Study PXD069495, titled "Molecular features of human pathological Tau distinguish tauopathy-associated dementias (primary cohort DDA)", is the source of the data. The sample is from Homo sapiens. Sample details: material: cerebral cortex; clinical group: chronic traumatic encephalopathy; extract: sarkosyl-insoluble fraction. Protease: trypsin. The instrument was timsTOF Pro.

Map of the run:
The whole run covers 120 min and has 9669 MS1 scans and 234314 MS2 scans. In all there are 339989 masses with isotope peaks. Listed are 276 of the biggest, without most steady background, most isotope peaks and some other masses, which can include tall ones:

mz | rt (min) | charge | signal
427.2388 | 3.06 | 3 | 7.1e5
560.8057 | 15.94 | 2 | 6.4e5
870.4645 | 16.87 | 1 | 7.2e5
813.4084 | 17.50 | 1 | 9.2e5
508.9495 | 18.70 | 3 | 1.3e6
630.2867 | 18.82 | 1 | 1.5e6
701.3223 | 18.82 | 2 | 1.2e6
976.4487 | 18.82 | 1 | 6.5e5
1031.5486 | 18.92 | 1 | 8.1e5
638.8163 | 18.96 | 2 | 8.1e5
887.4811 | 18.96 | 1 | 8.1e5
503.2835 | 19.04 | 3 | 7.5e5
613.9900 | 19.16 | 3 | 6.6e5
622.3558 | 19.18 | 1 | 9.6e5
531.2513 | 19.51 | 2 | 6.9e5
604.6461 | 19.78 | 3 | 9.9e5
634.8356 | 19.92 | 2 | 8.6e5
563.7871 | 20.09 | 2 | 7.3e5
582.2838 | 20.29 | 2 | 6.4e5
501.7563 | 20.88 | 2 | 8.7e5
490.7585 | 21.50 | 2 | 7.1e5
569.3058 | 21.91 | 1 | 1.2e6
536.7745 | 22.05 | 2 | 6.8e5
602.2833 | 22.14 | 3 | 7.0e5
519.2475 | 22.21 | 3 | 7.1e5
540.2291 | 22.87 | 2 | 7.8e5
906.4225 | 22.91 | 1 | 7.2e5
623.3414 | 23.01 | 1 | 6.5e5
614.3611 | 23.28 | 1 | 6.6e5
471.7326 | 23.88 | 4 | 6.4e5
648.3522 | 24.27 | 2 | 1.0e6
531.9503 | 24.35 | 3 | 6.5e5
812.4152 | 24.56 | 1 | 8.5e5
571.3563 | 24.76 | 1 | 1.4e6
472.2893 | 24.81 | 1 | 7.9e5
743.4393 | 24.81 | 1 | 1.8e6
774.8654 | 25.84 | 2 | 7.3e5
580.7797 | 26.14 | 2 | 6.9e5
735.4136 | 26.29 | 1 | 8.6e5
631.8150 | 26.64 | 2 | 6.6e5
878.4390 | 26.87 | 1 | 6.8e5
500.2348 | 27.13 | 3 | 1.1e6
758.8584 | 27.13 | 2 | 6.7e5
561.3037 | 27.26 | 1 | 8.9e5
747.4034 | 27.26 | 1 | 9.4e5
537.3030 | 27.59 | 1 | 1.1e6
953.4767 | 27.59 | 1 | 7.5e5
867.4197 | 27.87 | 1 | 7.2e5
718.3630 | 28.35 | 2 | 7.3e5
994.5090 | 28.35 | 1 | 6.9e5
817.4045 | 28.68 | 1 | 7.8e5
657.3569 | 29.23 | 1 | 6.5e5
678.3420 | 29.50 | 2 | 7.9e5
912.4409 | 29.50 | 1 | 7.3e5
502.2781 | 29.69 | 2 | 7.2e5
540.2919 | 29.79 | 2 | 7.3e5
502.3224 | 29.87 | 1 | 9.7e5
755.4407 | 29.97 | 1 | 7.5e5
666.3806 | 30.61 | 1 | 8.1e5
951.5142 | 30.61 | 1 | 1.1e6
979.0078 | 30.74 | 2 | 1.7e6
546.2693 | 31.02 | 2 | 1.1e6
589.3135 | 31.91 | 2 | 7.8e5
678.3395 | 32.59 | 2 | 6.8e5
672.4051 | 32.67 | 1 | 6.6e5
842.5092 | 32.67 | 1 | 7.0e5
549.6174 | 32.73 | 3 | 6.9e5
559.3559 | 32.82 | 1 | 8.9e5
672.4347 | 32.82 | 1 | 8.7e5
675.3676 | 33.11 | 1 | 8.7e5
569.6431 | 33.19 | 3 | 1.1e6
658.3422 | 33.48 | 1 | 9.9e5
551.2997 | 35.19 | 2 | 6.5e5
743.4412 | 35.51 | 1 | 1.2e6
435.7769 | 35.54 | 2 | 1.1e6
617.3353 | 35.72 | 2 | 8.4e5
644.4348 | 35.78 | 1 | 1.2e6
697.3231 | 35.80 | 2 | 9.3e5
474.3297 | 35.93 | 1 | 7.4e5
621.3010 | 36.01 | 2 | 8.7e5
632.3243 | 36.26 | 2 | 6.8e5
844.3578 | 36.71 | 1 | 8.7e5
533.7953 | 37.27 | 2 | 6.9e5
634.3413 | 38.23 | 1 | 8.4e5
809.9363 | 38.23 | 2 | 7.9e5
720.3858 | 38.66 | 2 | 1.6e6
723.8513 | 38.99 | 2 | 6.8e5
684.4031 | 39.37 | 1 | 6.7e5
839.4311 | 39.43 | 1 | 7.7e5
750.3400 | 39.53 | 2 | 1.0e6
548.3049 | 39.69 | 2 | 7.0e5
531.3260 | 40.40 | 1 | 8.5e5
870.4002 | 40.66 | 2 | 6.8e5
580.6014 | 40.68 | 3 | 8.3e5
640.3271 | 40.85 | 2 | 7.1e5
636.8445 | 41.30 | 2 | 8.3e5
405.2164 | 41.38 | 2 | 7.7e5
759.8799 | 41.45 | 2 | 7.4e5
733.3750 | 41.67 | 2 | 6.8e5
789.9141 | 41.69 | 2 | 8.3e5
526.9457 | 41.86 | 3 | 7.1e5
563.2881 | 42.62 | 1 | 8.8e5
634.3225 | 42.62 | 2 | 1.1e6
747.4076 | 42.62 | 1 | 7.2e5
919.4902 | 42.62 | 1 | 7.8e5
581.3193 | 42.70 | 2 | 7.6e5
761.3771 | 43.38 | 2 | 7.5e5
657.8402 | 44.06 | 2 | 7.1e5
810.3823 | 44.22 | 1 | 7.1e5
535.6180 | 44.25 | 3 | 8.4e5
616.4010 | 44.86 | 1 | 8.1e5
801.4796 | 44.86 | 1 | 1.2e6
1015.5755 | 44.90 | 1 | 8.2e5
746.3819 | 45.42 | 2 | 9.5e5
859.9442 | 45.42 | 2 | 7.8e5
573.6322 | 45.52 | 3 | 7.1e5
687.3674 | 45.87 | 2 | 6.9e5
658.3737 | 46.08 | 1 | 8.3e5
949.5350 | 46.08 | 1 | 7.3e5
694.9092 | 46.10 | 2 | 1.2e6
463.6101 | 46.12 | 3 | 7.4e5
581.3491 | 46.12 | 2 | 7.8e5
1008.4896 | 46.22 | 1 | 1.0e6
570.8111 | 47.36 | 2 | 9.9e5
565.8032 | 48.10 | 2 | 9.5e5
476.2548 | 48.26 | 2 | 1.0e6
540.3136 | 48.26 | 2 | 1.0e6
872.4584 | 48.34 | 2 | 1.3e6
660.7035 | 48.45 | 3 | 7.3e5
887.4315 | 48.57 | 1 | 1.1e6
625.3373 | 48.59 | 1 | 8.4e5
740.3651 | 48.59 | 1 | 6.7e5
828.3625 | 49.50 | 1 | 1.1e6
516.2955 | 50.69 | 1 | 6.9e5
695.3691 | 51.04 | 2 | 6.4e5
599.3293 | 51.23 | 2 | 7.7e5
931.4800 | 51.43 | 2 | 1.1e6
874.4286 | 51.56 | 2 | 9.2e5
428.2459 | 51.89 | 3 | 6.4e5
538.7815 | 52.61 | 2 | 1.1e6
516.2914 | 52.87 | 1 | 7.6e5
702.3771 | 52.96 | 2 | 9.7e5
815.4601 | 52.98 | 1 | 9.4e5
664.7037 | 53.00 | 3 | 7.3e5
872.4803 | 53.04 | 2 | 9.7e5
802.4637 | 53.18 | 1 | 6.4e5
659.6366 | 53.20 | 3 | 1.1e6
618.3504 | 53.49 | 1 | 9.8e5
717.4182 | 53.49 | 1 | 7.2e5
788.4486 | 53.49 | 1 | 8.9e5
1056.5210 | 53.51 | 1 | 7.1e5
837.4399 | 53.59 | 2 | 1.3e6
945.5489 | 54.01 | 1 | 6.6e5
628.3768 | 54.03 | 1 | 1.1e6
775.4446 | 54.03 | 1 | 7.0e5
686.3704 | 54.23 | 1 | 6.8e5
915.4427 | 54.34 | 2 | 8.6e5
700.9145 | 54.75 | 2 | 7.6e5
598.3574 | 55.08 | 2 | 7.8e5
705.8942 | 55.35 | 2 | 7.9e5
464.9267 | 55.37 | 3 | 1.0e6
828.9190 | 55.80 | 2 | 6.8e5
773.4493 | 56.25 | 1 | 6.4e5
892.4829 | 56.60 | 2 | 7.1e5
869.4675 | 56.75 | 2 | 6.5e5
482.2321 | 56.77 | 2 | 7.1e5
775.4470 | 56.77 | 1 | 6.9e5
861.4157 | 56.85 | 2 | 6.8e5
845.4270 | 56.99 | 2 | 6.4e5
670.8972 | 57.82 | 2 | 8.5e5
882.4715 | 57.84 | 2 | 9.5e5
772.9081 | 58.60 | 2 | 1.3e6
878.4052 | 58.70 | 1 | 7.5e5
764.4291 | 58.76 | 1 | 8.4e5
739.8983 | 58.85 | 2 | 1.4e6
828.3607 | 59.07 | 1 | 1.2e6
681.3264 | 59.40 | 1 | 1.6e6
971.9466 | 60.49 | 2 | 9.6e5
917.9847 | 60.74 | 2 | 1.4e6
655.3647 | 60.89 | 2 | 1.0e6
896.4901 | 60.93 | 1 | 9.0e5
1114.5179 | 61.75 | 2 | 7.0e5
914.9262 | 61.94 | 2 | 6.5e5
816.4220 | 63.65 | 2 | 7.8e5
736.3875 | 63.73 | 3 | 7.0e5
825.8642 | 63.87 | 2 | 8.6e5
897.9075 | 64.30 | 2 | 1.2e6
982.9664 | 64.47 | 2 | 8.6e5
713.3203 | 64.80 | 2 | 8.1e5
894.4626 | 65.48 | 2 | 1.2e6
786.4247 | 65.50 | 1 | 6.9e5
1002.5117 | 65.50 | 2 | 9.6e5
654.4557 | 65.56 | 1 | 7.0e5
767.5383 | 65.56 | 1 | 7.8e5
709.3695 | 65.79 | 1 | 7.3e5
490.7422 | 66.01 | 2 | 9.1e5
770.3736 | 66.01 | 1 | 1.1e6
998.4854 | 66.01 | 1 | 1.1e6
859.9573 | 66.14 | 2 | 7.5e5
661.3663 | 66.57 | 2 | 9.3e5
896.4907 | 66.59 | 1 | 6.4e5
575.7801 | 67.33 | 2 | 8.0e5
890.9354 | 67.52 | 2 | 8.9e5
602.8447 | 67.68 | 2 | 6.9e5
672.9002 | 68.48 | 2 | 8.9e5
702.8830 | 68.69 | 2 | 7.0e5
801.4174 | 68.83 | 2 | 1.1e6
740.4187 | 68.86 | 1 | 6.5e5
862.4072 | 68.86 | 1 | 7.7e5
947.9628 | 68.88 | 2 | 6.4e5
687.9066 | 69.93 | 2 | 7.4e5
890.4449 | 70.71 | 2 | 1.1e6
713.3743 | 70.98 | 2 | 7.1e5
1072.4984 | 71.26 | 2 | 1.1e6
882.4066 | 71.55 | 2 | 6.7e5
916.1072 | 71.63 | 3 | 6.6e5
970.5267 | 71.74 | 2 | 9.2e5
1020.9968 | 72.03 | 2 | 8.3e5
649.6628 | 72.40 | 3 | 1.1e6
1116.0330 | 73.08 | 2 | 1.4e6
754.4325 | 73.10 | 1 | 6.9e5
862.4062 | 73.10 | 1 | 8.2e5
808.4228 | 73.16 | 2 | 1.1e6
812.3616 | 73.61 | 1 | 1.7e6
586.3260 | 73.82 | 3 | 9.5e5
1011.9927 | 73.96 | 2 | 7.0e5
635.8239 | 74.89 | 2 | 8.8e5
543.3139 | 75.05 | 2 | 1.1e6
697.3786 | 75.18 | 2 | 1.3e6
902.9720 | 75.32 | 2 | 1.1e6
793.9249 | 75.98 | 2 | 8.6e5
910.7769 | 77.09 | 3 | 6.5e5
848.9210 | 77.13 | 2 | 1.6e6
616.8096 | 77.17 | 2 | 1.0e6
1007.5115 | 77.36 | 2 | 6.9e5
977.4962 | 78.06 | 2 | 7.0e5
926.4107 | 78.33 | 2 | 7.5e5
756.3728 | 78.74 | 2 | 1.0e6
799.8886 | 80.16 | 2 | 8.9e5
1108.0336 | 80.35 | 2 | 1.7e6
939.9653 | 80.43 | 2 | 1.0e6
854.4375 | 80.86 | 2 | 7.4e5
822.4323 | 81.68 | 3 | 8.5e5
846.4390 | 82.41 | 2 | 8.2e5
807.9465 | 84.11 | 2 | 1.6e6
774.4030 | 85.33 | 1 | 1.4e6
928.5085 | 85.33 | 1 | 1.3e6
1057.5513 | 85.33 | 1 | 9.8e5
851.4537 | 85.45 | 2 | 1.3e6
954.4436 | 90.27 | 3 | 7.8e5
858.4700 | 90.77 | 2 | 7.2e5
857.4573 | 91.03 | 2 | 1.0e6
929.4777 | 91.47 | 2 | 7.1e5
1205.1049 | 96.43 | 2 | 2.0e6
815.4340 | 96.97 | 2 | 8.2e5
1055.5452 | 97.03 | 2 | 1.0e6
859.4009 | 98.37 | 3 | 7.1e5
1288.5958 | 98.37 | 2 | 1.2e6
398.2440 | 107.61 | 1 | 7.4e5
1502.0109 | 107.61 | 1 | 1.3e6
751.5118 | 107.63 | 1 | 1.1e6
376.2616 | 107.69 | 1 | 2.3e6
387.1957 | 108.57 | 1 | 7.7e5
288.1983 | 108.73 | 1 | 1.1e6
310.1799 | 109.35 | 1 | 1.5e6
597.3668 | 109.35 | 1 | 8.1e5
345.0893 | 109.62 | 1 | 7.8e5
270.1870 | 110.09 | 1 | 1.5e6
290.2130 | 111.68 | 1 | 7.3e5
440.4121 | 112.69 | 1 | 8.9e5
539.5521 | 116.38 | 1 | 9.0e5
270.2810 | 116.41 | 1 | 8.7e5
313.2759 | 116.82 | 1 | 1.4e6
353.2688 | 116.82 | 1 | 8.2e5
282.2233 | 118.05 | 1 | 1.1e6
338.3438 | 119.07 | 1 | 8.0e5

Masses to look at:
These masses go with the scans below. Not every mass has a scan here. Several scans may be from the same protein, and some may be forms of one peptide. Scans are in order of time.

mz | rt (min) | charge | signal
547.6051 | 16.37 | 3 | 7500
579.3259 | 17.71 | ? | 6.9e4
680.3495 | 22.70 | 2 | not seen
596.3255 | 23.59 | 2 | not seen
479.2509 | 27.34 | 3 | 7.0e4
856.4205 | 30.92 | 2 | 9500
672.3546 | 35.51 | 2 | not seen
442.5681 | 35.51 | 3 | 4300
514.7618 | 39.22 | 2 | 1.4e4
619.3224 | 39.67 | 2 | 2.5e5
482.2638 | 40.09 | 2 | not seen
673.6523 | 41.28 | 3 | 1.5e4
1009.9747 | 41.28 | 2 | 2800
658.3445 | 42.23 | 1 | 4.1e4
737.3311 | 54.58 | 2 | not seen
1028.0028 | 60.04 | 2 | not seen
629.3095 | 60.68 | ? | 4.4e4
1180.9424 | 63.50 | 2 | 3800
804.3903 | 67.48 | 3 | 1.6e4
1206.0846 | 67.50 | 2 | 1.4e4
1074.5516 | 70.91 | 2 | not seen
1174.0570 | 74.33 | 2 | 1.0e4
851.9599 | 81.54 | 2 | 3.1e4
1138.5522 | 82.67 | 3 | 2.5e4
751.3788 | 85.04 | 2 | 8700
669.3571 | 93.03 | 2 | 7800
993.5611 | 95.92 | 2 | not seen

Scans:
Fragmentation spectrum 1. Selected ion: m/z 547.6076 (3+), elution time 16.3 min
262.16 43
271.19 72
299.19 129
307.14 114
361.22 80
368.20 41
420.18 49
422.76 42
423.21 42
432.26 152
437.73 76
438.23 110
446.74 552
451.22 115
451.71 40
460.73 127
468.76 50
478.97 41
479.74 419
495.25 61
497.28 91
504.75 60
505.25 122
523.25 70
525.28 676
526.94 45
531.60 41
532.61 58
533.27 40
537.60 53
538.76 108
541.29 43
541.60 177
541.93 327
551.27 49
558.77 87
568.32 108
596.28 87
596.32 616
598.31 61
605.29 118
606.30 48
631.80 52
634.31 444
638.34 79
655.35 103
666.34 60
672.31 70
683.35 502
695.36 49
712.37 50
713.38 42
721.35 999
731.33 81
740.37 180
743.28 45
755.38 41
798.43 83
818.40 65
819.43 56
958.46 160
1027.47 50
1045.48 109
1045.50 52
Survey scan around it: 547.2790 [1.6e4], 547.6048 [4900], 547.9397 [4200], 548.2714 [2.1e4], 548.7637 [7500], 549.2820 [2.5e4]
Candidate: RAAPEASGT(-h2o)PSSDAVSR
Confidence: 0.90
Competing matches: none found
From: Coronin-1A (CORO1A, P31146)
Identified fragments: 271.19 [a3] | 299.19 [b3] | 361.22 [y3] | 432.26 [y4] | 451.22 [y9++] | 460.73 [b10++] | 479.74 [y10++] | 495.25 [b11-H2O++] | 497.28 [a5] | 523.25 [y11++] | 525.28 [b5] | 538.76 [b12-H2O++] | 541.60 [precursor-H2O+++] | 541.93 [precursor-NH3+++] | 558.77 [y12++] | 568.32 [a6] | 596.28 [b13-H2O++] | 596.32 [b6] | 605.29 [b13++] | 631.80 [b14-H2O++] | 634.31 [y6] | 655.35 [a7] | 683.35 [b7] | 721.35 [y7] | 740.37 [b8] | 818.40 [y8] | 958.46 [y10] | 1027.47 [y11-H2O] | 1045.50 [y11]

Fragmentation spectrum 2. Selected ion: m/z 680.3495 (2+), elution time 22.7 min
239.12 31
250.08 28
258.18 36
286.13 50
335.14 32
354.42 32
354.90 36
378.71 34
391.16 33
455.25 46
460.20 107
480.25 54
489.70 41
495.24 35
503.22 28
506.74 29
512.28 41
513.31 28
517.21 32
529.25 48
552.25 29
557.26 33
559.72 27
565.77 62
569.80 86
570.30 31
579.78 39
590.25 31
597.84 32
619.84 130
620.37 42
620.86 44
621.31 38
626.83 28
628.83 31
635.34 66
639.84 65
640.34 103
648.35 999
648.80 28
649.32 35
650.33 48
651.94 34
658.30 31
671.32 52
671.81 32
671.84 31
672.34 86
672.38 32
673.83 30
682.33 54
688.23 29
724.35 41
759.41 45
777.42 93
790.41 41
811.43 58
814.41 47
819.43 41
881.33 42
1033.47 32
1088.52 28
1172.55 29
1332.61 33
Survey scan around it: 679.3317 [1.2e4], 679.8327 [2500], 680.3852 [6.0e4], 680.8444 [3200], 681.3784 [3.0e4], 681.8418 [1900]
Candidate: RC(pam)EPIAM(ox)TVPR
Confidence: 0.90
Competing matches: none found
From: Coronin-1A (CORO1A, P31146)
Identified fragments: 455.25 [y4-NH3] | 460.20 [b3] | 557.26 [b4] | 648.35 [precursor-CH4SO++] | 671.84 [precursor-NH3++] | 672.34 [y6-H2O] | 724.35 [b6-NH3] | 1088.52 [b9]

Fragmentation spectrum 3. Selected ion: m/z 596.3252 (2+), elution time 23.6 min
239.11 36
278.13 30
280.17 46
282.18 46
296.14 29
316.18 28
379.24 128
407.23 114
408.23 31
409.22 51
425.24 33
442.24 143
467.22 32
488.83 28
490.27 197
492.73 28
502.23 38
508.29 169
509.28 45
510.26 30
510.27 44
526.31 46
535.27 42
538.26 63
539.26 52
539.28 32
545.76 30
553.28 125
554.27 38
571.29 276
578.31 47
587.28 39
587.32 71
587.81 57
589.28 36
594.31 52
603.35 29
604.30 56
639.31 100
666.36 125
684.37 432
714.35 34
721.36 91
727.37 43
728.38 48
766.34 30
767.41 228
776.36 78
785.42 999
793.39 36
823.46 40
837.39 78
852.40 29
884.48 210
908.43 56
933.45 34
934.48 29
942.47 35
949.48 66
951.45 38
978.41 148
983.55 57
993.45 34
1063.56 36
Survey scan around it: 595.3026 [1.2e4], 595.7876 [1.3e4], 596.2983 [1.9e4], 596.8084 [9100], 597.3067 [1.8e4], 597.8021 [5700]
Candidate: (pyro)-EPVVTLEGHTK
Confidence: 0.75
Competing matches: something else - 0.25
From: Coronin-1A (CORO1A, P31146), if the peptide is right
Identified fragments: 239.11 [internal HT] | 280.17 [a3] | 379.24 [a4] | 407.23 [b4] | 442.24 [y4] | 490.27 [b5-H2O] | 508.29 [b5] | 553.28 [y5-H2O] | 571.29 [y5] | 587.32 [precursor-H2O++] | 587.81 [precursor-NH3++] | 603.35 [b6-H2O] | 666.36 [y6-H2O] | 684.37 [y6] | 767.41 [y7-H2O] | 785.42 [y7] | 884.48 [y8] | 983.55 [y9]

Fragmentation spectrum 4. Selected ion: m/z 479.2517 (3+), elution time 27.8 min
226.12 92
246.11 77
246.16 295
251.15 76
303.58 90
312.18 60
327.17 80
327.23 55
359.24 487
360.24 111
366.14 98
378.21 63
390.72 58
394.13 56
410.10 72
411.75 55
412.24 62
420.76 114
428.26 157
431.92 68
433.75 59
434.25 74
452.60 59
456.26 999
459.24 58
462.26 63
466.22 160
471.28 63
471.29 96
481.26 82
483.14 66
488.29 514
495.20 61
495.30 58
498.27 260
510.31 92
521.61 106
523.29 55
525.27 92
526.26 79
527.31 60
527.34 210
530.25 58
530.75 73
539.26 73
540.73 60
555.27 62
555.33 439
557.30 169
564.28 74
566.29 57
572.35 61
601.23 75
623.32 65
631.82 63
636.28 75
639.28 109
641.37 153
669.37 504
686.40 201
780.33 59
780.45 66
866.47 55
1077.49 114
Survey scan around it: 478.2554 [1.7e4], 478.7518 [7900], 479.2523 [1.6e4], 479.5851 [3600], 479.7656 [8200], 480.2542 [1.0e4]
Candidate: RGLEVNKC(triox)EIAR
Confidence: 0.90
Competing matches: none found
From: Coronin-1A (CORO1A, P31146)
Identified fragments: 246.16 [y2] | 359.24 [y3] | 390.72 [b7-NH3++] | 428.26 [a4] | 456.26 [b4] | 466.22 [b8-NH3++] | 488.29 [y4] | 530.25 [b9-H2O++] | 530.75 [b9-NH3++] | 539.26 [b9++] | 555.27 [y9++] | 555.33 [b5] | 639.28 [y5] | 669.37 [b6] | 780.45 [b7-NH3] | 1077.49 [b9]

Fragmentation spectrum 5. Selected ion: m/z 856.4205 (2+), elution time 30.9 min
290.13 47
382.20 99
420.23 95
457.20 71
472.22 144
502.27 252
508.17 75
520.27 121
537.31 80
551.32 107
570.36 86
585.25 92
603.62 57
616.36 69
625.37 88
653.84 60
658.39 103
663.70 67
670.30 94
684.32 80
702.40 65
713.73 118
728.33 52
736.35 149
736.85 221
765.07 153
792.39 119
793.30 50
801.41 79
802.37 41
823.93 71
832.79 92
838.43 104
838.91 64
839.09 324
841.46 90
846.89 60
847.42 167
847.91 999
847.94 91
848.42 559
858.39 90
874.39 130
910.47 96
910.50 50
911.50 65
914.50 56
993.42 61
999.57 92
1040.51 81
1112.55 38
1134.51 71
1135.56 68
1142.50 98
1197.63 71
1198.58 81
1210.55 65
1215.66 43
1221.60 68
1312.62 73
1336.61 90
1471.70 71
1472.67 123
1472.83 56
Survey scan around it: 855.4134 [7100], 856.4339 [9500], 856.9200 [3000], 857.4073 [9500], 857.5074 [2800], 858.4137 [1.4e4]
Candidate: QLSADSAEAHSLNVNR
Confidence: 0.90
Competing matches: none found
From: Serine/threonine-protein kinase SIK3 (SIK3, Q9Y2K2)
Identified fragments: 382.20 [b4-H2O] | 502.27 [y4] | 520.27 [y9++] | 585.25 [b6-NH3] | 702.40 [y6] | 792.39 [y15++] | 802.37 [b8] | 847.42 [precursor-H2O++] | 847.91 [precursor-NH3++] | 910.47 [y8] | 993.42 [b10-NH3] | 1210.55 [b12] | 1312.62 [y12]

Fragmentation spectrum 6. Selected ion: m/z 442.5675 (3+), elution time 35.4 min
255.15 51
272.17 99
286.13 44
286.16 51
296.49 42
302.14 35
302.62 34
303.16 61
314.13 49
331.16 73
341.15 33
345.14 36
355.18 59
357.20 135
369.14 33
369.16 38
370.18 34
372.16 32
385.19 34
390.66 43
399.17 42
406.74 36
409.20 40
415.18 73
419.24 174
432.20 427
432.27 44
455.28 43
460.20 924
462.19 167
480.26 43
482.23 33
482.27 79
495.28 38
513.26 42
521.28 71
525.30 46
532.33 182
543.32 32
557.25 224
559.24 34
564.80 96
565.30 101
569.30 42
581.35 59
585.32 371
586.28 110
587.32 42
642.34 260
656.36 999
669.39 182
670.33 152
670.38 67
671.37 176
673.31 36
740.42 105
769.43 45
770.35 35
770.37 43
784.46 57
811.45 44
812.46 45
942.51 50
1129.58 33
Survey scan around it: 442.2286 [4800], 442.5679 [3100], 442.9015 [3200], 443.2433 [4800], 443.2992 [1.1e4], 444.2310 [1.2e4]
Candidate: RC(pam)EPIAMT(-h2o)VPR
Confidence: 0.85
Competing matches: something else - 0.15
From: Coronin-1A (CORO1A, P31146)
Identified fragments: 255.15 [y2-NH3] | 272.17 [y2] | 303.16 [a2] | 314.13 [b2-NH3] | 331.16 [b2] | 385.19 [internal AMT(-h2o)V] | 432.20 [a3] | 460.20 [b3] | 557.25 [b4] | 585.32 [y5] | 642.34 [a5] | 656.36 [y6] | 670.33 [b5] | 769.43 [y7]

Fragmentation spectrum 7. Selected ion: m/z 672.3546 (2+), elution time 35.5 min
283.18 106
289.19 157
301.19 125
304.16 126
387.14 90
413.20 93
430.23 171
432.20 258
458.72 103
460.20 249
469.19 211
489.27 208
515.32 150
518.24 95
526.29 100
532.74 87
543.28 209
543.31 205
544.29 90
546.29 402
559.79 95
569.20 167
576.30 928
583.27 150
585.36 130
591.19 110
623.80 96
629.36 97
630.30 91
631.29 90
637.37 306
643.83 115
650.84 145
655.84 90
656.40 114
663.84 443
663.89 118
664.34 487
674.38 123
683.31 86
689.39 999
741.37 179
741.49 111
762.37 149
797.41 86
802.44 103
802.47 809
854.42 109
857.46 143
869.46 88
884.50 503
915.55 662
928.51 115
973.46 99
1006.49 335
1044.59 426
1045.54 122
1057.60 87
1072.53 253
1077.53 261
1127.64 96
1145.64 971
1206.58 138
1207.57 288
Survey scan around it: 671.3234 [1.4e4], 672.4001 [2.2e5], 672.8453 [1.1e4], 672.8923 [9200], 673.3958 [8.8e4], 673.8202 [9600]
Candidate: RC(pam)EPIAMTVPR
Confidence: 0.99
Competing matches: none found
From: Coronin-1A (CORO1A, P31146)
Identified fragments: 460.20 [b3] | 663.84 [precursor-NH3++] | 664.34 [precursor-NH3++ isotope] | 741.37 [b6] | 884.50 [y8] | 973.46 [b8] | 1072.53 [b9]
Probable co-eluting peptide: AKTELLLSAEAAK [z=2] - 289.19 [y3] | 430.23 [b4] | 489.27 [y5] | 576.30 [y6] | 656.40 [b6] | 689.39 [y7] | 802.47 [y8] | 915.55 [y9] | 1044.59 [y10] | 1127.64 [b11] | 1145.64 [y11]

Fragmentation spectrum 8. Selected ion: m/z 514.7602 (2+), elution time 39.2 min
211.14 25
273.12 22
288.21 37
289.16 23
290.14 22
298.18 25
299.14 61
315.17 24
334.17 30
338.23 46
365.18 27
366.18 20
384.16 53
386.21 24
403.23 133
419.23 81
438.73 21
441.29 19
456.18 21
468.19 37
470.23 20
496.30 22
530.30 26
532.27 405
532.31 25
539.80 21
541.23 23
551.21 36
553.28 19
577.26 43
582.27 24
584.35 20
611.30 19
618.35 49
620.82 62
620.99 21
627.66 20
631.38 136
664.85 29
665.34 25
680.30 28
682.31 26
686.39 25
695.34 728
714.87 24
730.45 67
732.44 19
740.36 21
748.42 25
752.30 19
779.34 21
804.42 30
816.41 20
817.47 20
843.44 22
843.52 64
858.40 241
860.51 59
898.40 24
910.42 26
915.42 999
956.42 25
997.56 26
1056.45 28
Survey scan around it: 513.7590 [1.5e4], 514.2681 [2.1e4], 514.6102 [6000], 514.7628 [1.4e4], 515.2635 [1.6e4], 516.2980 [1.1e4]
Candidate: IGYYEIDR
Confidence: 0.99
Competing matches: none found
From: Serine/threonine-protein kinase SIK3 (SIK3, Q9Y2K2)
Identified fragments: 290.14 [y2] | 334.17 [b3] | 384.16 [internal GYY] | 386.21 [y3-NH3] | 403.23 [y3] | 456.18 [internal YYE] | 532.27 [y4] | 695.34 [y5] | 858.40 [y6] | 898.40 [y7-NH3] | 915.42 [y7]

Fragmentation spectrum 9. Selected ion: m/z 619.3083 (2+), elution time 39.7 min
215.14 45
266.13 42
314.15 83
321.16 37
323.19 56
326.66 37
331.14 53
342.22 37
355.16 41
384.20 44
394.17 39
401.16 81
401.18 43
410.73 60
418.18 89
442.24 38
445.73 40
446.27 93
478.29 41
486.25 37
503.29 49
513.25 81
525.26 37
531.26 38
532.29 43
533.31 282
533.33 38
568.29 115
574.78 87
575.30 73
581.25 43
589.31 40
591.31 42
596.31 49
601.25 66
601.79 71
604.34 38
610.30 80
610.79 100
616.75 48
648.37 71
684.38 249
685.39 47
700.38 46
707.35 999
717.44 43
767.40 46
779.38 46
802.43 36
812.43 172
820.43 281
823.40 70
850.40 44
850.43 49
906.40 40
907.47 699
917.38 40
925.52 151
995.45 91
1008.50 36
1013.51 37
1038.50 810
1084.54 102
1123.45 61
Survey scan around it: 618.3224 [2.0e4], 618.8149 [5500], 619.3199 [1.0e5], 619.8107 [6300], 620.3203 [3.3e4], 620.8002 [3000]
Candidate: AQMSIC(pam)SSLAR
Confidence: 0.99
Competing matches: none found
From: 3'(2'),5'-bisphosphate nucleotidase 1 (BPNT1, O95861)
Identified fragments: 331.14 [b3] | 410.73 [y7++] | 418.18 [b4] | 446.27 [y4] | 513.25 [b5-H2O] | 531.26 [b5] | 533.31 [y5] | 574.78 [y10-H2O++] | 610.30 [precursor-H2O++] | 610.79 [precursor-NH3++] | 707.35 [y6] | 802.43 [y7-H2O] | 820.43 [y7] | 907.47 [y8] | 1038.50 [y9]

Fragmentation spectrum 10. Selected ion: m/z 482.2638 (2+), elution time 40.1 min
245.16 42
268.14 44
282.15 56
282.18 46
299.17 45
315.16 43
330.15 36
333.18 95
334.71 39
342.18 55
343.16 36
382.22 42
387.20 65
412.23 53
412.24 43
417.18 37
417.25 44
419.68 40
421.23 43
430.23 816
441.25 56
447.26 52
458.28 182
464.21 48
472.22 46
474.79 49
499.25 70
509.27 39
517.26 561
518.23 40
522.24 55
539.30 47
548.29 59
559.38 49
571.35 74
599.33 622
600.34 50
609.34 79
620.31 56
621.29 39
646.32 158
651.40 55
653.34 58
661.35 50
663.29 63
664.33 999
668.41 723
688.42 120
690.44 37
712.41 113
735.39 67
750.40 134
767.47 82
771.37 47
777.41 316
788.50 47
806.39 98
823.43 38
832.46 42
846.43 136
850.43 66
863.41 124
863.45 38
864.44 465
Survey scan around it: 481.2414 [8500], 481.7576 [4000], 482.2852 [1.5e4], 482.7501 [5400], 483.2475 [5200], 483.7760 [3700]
Candidate: VSIFSPEGK
Confidence: 0.99
Competing matches: none found
From: Tripartite motif-containing protein 3 (TRIM3, O75382)
Identified fragments: 282.18 [b3-H2O] | 333.18 [y3] | 430.23 [y4] | 447.26 [b4] | 499.25 [y5-H2O] | 517.26 [y5] | 646.32 [y6-H2O] | 664.33 [y6] | 777.41 [y7] | 864.44 [y8]

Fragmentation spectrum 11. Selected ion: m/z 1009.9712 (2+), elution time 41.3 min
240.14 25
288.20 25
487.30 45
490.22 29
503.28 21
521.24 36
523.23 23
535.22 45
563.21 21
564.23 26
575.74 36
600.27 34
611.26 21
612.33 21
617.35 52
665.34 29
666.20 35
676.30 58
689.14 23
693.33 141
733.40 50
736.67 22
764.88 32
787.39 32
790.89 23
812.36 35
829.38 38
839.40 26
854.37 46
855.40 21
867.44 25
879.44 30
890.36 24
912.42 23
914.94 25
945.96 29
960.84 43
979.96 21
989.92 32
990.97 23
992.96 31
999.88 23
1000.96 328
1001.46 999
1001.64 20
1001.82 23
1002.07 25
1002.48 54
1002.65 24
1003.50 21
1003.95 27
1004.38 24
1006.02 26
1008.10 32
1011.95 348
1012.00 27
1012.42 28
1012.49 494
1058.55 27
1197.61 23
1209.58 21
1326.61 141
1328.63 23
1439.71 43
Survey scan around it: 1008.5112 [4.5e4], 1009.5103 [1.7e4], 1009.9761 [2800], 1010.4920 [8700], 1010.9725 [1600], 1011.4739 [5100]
Candidate: QGQEHIGSSC(pam)SFAEQALR
Confidence: 0.90
Competing matches: none found
From: Tripartite motif-containing protein 3 (TRIM3, O75382)
Identified fragments: 288.20 [y2] | 487.30 [y4] | 563.21 [b5-NH3] | 676.30 [b6-NH3] | 693.33 [b6] | 945.96 [y17++] | 1000.96 [precursor-H2O++] | 1001.46 [precursor-NH3++] | 1326.61 [y12] | 1439.71 [y13]

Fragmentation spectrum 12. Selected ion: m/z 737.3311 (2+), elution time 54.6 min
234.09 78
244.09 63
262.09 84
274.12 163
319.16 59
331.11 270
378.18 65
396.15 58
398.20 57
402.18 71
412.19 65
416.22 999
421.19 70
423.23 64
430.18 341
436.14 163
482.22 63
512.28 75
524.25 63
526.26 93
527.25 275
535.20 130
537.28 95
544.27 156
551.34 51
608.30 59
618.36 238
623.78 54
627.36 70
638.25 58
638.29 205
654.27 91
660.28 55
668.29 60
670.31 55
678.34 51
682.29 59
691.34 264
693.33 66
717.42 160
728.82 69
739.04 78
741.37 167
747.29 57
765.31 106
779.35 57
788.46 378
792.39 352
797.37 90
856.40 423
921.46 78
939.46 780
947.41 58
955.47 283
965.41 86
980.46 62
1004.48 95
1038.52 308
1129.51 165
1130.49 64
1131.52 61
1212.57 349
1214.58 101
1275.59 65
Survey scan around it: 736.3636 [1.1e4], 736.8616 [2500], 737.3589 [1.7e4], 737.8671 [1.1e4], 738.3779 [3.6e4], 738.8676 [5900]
Candidate: SC(pam)C(pam)VFTFQPN(deam)GK
Confidence: 0.95
Competing matches: none found
From: Tripartite motif-containing protein 3 (TRIM3, O75382)
Identified fragments: 234.09 [a2] | 262.09 [b2] | 274.12 [internal C(pam)V] | 319.16 [y3] | 398.20 [y4-H2O] | 416.22 [y4] | 421.19 [internal C(pam)VF] | 436.14 [b3] | 524.25 [internal FTFQ] | 527.25 [y5-NH3] | 535.20 [b4] | 544.27 [y5] | 691.34 [y6] | 728.82 [precursor-NH3++] | 765.31 [b6-H2O] | 792.39 [y7] | 921.46 [y8-H2O] | 939.46 [y8] | 1038.52 [y9] | 1212.57 [y10]

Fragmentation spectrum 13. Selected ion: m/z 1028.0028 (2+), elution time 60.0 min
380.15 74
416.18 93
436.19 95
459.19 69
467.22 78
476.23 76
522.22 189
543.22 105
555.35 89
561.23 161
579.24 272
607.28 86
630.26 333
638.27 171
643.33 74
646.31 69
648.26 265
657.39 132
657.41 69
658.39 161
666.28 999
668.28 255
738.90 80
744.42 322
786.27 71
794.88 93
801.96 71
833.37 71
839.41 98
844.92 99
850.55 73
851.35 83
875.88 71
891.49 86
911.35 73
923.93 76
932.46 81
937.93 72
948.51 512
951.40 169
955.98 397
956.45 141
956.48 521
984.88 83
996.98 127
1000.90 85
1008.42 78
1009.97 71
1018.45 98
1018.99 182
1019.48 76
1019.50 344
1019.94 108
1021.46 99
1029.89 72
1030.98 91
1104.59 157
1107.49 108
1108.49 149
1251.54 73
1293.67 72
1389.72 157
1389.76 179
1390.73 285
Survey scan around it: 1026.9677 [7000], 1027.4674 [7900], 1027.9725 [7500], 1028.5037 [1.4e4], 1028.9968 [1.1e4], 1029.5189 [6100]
Candidate: GSPSSYSPSTGVGFSPTQALK
Confidence: 0.99
Competing matches: none found
From: Serine/threonine-protein kinase SIK3 (SIK3, Q9Y2K2)
Identified fragments: 416.18 [b5] | 522.22 [internal PSSYS] | 561.23 [b6-H2O] | 579.24 [b6] | 638.27 [a7] | 648.26 [b7-H2O] | 657.39 [y6] | 666.28 [b7] | 738.90 [y15++] | 744.42 [y7] | 891.49 [y8] | 948.51 [y9] | 951.40 [b10] | 955.98 [y19++] | 956.48 [y19++ isotope] | 1008.42 [b11] | 1018.99 [precursor-H2O++] | 1019.50 [precursor-NH3++] | 1104.59 [y11] | 1107.49 [b12] | 1389.72 [y14]

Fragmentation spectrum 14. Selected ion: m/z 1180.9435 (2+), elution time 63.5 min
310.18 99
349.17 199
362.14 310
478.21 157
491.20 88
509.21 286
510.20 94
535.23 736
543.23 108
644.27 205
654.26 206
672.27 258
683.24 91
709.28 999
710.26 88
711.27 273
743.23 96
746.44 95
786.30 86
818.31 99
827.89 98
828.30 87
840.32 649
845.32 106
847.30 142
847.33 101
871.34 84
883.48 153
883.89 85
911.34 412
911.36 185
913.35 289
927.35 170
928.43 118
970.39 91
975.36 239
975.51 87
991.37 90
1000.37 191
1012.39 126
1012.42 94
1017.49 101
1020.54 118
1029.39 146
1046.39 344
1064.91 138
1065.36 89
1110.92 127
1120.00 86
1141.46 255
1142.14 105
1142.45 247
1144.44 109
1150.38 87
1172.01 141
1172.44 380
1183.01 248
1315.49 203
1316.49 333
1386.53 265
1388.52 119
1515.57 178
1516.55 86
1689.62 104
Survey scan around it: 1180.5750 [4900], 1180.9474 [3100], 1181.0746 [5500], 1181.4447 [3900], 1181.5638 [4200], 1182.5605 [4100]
Candidate: TMEFYC(pam)EAC(pam)ETAMC(pam)GEC(pam)R
Confidence: 0.99
Competing matches: none found
From: Tripartite motif-containing protein 3 (TRIM3, O75382)
Identified fragments: 349.17 [y2] | 362.14 [b3] | 478.21 [y3] | 491.20 [b4-H2O] | 509.21 [b4] | 535.23 [y4] | 644.27 [a5] | 654.26 [b5-H2O] | 672.27 [b5] | 709.28 [y5] | 828.30 [b6-H2O] | 840.32 [y6] | 845.32 [y13++] | 911.36 [y7] | 975.36 [b7] | 991.37 [y15-H2O++] | 1000.37 [y15++] | 1012.39 [y8] | 1046.39 [b8] | 1064.91 [y16++] | 1141.46 [y9] | 1172.44 [precursor-NH3++] | 1315.49 [y10] | 1386.53 [y11] | 1515.57 [y12] | 1689.62 [y13]

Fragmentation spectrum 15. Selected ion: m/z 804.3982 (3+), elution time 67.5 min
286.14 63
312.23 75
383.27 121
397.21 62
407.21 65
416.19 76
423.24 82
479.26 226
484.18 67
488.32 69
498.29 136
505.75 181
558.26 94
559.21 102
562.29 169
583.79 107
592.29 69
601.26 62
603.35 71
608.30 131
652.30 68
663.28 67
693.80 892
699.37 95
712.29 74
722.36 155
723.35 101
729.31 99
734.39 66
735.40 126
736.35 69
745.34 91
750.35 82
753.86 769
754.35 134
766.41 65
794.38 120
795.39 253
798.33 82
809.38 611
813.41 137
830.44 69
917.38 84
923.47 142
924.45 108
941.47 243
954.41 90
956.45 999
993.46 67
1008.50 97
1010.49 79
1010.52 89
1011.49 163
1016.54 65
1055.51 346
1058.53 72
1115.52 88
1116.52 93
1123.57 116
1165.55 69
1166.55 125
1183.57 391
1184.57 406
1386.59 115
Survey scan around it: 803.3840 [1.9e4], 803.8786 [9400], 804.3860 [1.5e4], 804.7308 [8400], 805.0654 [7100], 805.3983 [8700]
Candidate: IVVADSNNQC(pam)IQVFSNEGQFK
Confidence: 0.99
Competing matches: none found
From: Tripartite motif-containing protein 3 (TRIM3, O75382)
Identified fragments: 286.14 [internal VAD] | 312.23 [b3] | 383.27 [b4] | 416.19 [internal QC(pam)I] | 479.26 [y4] | 498.29 [b5] | 592.29 [y10++] | 608.30 [y5] | 699.37 [b7] | 722.36 [y6] | 795.39 [b8-H2O] | 809.38 [y7] | 813.41 [b8] | 923.47 [b9-H2O] | 924.45 [b9-NH3] | 941.47 [b9] | 956.45 [y8] | 1055.51 [y9] | 1115.52 [b10] | 1116.52 [b10 isotope] | 1165.55 [y10-H2O] | 1166.55 [y10-NH3] | 1183.57 [y10] | 1184.57 [y10 isotope]

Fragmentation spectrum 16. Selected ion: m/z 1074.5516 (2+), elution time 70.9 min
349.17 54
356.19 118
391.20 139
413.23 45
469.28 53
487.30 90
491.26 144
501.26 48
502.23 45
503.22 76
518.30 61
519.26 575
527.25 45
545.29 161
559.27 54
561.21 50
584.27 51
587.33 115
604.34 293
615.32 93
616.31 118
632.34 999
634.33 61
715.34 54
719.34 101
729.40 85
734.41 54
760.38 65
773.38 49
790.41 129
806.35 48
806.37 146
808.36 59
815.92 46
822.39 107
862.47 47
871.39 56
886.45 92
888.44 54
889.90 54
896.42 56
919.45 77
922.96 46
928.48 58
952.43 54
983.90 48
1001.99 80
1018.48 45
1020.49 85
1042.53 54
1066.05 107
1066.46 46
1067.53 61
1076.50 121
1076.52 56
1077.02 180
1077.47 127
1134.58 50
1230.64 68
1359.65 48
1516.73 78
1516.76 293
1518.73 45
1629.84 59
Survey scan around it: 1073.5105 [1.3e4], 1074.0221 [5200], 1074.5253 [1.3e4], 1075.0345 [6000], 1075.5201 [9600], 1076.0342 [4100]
Candidate: LQNYIPAQSLTLSC(pam)PVC(pam)R
Confidence: 0.99
Competing matches: none found
From: Tripartite motif-containing protein 3 (TRIM3, O75382)
Identified fragments: 349.17 [y2] | 356.19 [b3] | 391.20 [internal NYI] | 491.26 [a4] | 501.26 [b4-H2O] | 502.23 [b4-NH3] | 519.26 [b4] | 545.29 [y4] | 604.34 [a5] | 615.32 [b5-NH3] | 632.34 [b5] | 719.34 [y5] | 729.40 [b6] | 806.37 [y6] | 888.44 [y15-NH3++] | 919.45 [y7] | 928.48 [b8] | 1020.49 [y8] | 1066.05 [precursor-NH3++] | 1516.76 [y13] | 1629.84 [y14]

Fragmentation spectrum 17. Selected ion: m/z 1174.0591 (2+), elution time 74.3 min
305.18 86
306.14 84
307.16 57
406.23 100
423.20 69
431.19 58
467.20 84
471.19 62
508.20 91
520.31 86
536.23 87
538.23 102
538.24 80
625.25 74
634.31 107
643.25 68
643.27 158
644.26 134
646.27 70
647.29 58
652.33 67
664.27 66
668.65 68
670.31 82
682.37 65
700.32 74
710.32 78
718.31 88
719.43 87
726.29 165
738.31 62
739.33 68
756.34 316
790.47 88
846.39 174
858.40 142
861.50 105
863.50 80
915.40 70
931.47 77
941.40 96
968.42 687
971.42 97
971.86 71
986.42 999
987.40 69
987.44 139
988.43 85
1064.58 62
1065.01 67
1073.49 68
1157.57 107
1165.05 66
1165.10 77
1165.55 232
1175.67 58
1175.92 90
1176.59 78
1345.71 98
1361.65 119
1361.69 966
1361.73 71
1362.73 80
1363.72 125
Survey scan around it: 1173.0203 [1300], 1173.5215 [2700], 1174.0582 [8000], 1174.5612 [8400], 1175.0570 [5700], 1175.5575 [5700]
Candidate: FASYC(pam)LTEPGSGSDAASLLTSAK
Confidence: 0.90
Competing matches: none found
From: Isobutyryl-CoA dehydrogenase, mitochondrial (ACAD8, Q9UKU7)
Identified fragments: 305.18 [y3] | 306.14 [b3] | 406.23 [y4] | 538.23 [internal SYC(pam)L] | 625.25 [b5-H2O] | 643.25 [b5] | 719.43 [y7] | 756.34 [b6] | 790.47 [y8] | 861.50 [y9] | 968.42 [b8-H2O] | 986.42 [b8] | 1065.01 [y21++] | 1165.05 [precursor-H2O++] | 1165.55 [precursor-NH3++] | 1361.69 [y15]

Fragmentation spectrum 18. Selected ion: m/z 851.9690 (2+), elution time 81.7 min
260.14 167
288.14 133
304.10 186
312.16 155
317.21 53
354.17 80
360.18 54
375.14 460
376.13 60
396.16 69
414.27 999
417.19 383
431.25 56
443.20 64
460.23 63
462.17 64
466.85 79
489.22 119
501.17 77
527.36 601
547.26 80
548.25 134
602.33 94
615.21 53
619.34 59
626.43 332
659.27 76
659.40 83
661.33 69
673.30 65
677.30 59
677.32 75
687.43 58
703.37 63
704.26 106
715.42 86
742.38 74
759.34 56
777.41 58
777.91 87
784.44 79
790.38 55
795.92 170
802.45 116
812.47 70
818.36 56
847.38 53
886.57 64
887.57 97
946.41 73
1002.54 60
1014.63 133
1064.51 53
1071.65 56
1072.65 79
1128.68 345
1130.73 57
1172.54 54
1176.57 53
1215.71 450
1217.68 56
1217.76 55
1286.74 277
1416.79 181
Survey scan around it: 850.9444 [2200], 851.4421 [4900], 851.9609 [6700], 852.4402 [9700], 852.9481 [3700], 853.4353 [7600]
Candidate: IC(pam)EASGGGAFLVLPLGK
Confidence: 0.99
Competing matches: none found
From: Coronin-1A (CORO1A, P31146)
Identified fragments: 260.14 [a2] | 288.14 [b2] | 304.10 [internal C(pam)E] | 317.21 [y3] | 414.27 [y4] | 417.19 [b3] | 462.17 [internal C(pam)EAS] | 527.36 [y5] | 626.43 [y6] | 886.57 [y8] | 946.41 [b10-H2O] | 1014.63 [y10] | 1071.65 [y11] | 1128.68 [y12] | 1176.57 [b12] | 1215.71 [y13] | 1286.74 [y14]

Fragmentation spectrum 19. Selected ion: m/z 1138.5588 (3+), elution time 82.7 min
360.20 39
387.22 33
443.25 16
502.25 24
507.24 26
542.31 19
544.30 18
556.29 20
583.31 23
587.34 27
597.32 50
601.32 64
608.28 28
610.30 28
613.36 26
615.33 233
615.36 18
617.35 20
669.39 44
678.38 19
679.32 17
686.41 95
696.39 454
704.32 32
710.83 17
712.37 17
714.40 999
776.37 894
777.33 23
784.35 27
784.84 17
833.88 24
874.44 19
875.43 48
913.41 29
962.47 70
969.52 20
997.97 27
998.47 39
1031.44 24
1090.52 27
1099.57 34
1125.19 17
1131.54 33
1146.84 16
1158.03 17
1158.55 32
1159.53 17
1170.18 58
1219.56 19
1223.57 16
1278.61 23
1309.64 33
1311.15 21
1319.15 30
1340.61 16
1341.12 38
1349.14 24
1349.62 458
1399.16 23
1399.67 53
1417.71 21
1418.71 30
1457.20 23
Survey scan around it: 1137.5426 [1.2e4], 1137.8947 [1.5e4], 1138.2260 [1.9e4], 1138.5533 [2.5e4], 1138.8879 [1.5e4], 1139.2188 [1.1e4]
Candidate: VAFDFAAREMAPNMAEWDQKELFPVDVMR
Confidence: 0.40
Competing matches: KHYELAGVAEGWEEGTEASPPTLQEVVTEKE - 0.15; something else - 0.45
The evidence is split between these peptides.
From: Isobutyryl-CoA dehydrogenase, mitochondrial (ACAD8, Q9UKU7), if the peptide is right
Identified fragments (first sequence): 387.22 [y3-H2O] | 502.25 [y4-H2O] | 601.32 [y5-H2O] | 617.35 [y10++] | 710.83 [b13++] | 776.37 [b14++] | 1219.56 [b21++] | 1340.61 [b23-H2O++] | 1341.12 [b23-NH3++] | 1349.62 [b23++] | 1417.71 [y24++]

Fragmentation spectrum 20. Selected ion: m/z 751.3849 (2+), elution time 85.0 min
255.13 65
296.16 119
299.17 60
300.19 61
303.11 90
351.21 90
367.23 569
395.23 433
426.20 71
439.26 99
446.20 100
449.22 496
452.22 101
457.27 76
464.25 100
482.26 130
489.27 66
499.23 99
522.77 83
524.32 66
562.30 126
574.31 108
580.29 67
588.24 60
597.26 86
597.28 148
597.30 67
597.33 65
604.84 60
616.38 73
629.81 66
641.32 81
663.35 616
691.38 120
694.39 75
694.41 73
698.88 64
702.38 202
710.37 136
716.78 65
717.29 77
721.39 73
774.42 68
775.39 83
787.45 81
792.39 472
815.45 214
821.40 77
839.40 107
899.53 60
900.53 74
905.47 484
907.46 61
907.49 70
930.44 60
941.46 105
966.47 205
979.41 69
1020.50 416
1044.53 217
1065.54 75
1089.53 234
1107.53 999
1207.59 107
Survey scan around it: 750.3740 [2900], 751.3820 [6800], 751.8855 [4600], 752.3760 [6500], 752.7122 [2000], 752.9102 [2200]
Candidate: (pyro)-QALVSDLETIC(pam)GAK
Confidence: 0.99
Competing matches: none found
From: Tripartite motif-containing protein 3 (TRIM3, O75382)
Identified fragments: 296.16 [b3] | 303.11 [internal C(pam)GA] | 367.23 [a4] | 395.23 [b4] | 449.22 [y4] | 457.27 [internal LETI] | 464.25 [b5-H2O] | 482.26 [b5] | 562.30 [y5] | 597.28 [b6] | 663.35 [y6] | 710.37 [b7] | 792.39 [y7] | 821.40 [b8-H2O] | 839.40 [b8] | 905.47 [y8] | 1020.50 [y9] | 1089.53 [y10-H2O] | 1107.53 [y10]

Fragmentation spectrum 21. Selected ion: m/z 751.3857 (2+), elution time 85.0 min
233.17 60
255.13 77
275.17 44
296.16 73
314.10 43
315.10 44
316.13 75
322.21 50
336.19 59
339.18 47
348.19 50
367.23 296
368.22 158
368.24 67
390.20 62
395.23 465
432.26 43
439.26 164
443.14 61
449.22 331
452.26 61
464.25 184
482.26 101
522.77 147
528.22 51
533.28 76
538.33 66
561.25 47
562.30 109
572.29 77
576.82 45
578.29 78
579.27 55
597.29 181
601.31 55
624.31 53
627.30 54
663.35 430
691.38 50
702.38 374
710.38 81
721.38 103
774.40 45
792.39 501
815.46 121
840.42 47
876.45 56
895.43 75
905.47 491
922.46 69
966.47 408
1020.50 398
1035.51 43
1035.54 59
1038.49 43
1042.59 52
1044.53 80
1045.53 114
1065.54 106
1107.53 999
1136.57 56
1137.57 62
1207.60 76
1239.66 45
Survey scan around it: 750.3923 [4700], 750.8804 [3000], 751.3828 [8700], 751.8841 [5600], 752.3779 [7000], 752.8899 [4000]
The same precursor as scan 20 and at about the same time. Recurring here: that scan's b7, y4, y5, y6, y7, y8, y9 and y10.
Candidate: (pyro)-QALVSDLETIC(pam)GAK
Confidence: 0.99
Competing matches: none found
From: Tripartite motif-containing protein 3 (TRIM3, O75382)
Identified fragments: 275.17 [y3] | 296.16 [b3] | 367.23 [a4] | 395.23 [b4] | 449.22 [y4] | 464.25 [b5-H2O] | 482.26 [b5] | 562.30 [y5] | 579.27 [b6-H2O] | 597.29 [b6] | 663.35 [y6] | 710.38 [b7] | 792.39 [y7] | 905.47 [y8] | 922.46 [b9-H2O] | 1020.50 [y9] | 1035.54 [b10-H2O] | 1107.53 [y10]

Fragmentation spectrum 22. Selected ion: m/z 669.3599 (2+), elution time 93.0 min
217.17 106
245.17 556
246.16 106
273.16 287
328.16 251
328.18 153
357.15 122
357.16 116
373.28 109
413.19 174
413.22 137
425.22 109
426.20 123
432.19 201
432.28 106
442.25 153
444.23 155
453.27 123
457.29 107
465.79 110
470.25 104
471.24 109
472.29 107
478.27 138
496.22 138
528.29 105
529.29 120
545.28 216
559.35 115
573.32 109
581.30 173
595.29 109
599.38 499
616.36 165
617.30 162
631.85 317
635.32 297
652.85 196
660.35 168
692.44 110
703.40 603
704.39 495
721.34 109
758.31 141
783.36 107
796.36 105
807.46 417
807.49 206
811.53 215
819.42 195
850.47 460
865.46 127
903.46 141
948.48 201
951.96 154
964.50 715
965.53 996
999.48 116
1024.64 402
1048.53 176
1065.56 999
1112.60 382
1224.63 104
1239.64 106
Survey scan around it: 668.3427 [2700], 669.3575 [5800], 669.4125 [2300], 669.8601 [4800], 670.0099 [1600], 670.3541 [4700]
Candidate: (+26)-LFSNFSGADLLK
Confidence: 0.80
Competing matches: something else - 0.20
From: Upstream-binding protein 1 (UBP1, Q9NZI7), if the peptide is right
Identified fragments: 373.28 [y3] | 559.35 [y5] | 616.36 [y6] | 617.30 [b5-H2O] | 635.32 [b5] | 660.35 [precursor-H2O++] | 703.40 [y7] | 850.47 [y8] | 964.50 [y9]

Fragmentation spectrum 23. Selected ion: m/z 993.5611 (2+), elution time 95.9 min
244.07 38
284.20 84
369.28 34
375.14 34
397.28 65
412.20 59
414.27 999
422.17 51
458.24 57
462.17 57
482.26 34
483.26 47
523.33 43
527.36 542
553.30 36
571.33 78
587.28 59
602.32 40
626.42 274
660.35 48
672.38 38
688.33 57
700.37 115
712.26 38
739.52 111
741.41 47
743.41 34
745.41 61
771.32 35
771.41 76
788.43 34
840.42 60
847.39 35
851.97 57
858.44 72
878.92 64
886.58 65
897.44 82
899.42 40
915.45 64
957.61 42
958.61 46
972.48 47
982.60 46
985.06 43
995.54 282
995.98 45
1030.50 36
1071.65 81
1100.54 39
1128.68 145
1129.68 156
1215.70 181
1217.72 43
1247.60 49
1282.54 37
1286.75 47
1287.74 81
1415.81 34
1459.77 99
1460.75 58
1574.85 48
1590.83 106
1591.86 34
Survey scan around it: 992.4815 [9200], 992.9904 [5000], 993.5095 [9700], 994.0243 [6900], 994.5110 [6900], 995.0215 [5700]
Relative to scan 18, the neutral mass is about 283.18 Da heavier. Shared peaks include scan 18's y4, y5, y6, y8, y11, y12, y13 and y14. Shifted by that mass: scan 18's b2 to 571.33 (b5 here), b3 to 700.37 (b6 here), b12 to 1459.77 (b15 here).
Candidate: VALIC(pam)EASGGGAFLVLPLGK
Confidence: 0.99
Competing matches: none found
From: Coronin-1A (CORO1A, P31146)
Identified fragments: 284.20 [b3] | 369.28 [a4] | 375.14 [internal C(pam)EA] | 397.28 [b4] | 414.27 [y4] | 462.17 [internal C(pam)EAS] | 527.36 [y5] | 571.33 [b5] | 626.42 [y6] | 672.38 [a6] | 700.37 [b6] | 739.52 [y7] | 743.41 [a7] | 771.41 [b7] | 840.42 [b8-H2O] | 851.97 [y17++] | 858.44 [b8] | 886.58 [y8] | 897.44 [b9-H2O] | 915.45 [b9] | 957.61 [y9] | 958.61 [y9 isotope] | 972.48 [b10] | 985.06 [precursor-NH3++] | 1071.65 [y11] | 1100.54 [b12] | 1128.68 [y12] | 1129.68 [y12 isotope] | 1215.70 [y13] | 1247.60 [b13] | 1286.75 [y14] | 1415.81 [y15] | 1459.77 [b15]

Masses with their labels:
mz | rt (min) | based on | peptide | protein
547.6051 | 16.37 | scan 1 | RAAPEASGT(-h2o)PSSDAVSR | CORO1A
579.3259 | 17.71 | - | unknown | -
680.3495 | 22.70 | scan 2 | RC(pam)EPIAM(ox)TVPR | CORO1A
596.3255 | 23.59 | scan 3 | (pyro)-EPVVTLEGHTK (uncertain) | CORO1A, if the peptide is right
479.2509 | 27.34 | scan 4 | RGLEVNKC(triox)EIAR | CORO1A
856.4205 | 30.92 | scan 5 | QLSADSAEAHSLNVNR | SIK3
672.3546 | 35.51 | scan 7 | RC(pam)EPIAMTVPR | CORO1A
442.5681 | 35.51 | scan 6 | RC(pam)EPIAMT(-h2o)VPR | CORO1A
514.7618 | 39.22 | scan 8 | IGYYEIDR | SIK3
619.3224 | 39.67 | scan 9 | AQMSIC(pam)SSLAR | BPNT1
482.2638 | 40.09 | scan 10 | VSIFSPEGK | TRIM3
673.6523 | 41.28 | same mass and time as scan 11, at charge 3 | QGQEHIGSSC(pam)SFAEQALR | TRIM3
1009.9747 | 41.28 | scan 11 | QGQEHIGSSC(pam)SFAEQALR | TRIM3
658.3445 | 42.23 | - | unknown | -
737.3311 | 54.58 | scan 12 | SC(pam)C(pam)VFTFQPN(deam)GK | TRIM3
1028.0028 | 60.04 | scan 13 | GSPSSYSPSTGVGFSPTQALK | SIK3
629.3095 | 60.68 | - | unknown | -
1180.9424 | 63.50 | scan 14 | TMEFYC(pam)EAC(pam)ETAMC(pam)GEC(pam)R | TRIM3
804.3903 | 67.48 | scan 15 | IVVADSNNQC(pam)IQVFSNEGQFK | TRIM3
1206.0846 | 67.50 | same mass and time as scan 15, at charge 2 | IVVADSNNQC(pam)IQVFSNEGQFK | TRIM3
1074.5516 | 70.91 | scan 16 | LQNYIPAQSLTLSC(pam)PVC(pam)R | TRIM3
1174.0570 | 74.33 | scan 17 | FASYC(pam)LTEPGSGSDAASLLTSAK | ACAD8
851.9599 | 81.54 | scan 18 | IC(pam)EASGGGAFLVLPLGK | CORO1A
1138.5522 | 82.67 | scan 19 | VAFDFAAREMAPNMAEWDQKELFPVDVMR (only a guess) | ACAD8, if the peptide is right
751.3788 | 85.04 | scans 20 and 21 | (pyro)-QALVSDLETIC(pam)GAK | TRIM3
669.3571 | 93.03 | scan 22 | (+26)-LFSNFSGADLLK (uncertain) | UBP1, if the peptide is right
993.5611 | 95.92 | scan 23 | VALIC(pam)EASGGGAFLVLPLGK | CORO1A

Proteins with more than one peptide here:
- Scans 1, 2, 4, 6, 7, 18 and 23: 5 peptides of Coronin-1A (CORO1A, P31146). These scans cover residues 47-66, 325-336, 344-354 and 416-432 of its 461 residues. Scan 3 may belong here too.
- Scans 5, 8 and 13: 3 peptides of Serine/threonine-protein kinase SIK3 (SIK3, Q9Y2K2). These scans cover residues 63-70, 864-879 and 901-921 of its 1321 residues.
- Scans 10, 11, 12, 14, 15, 16, 20 and 21: 7 peptides of Tripartite motif-containing protein 3 (TRIM3, O75382). These scans cover residues 46-63, 122-139, 217-230, 243-260, 500-520, 557-565 and 596-607 of its 744 residues.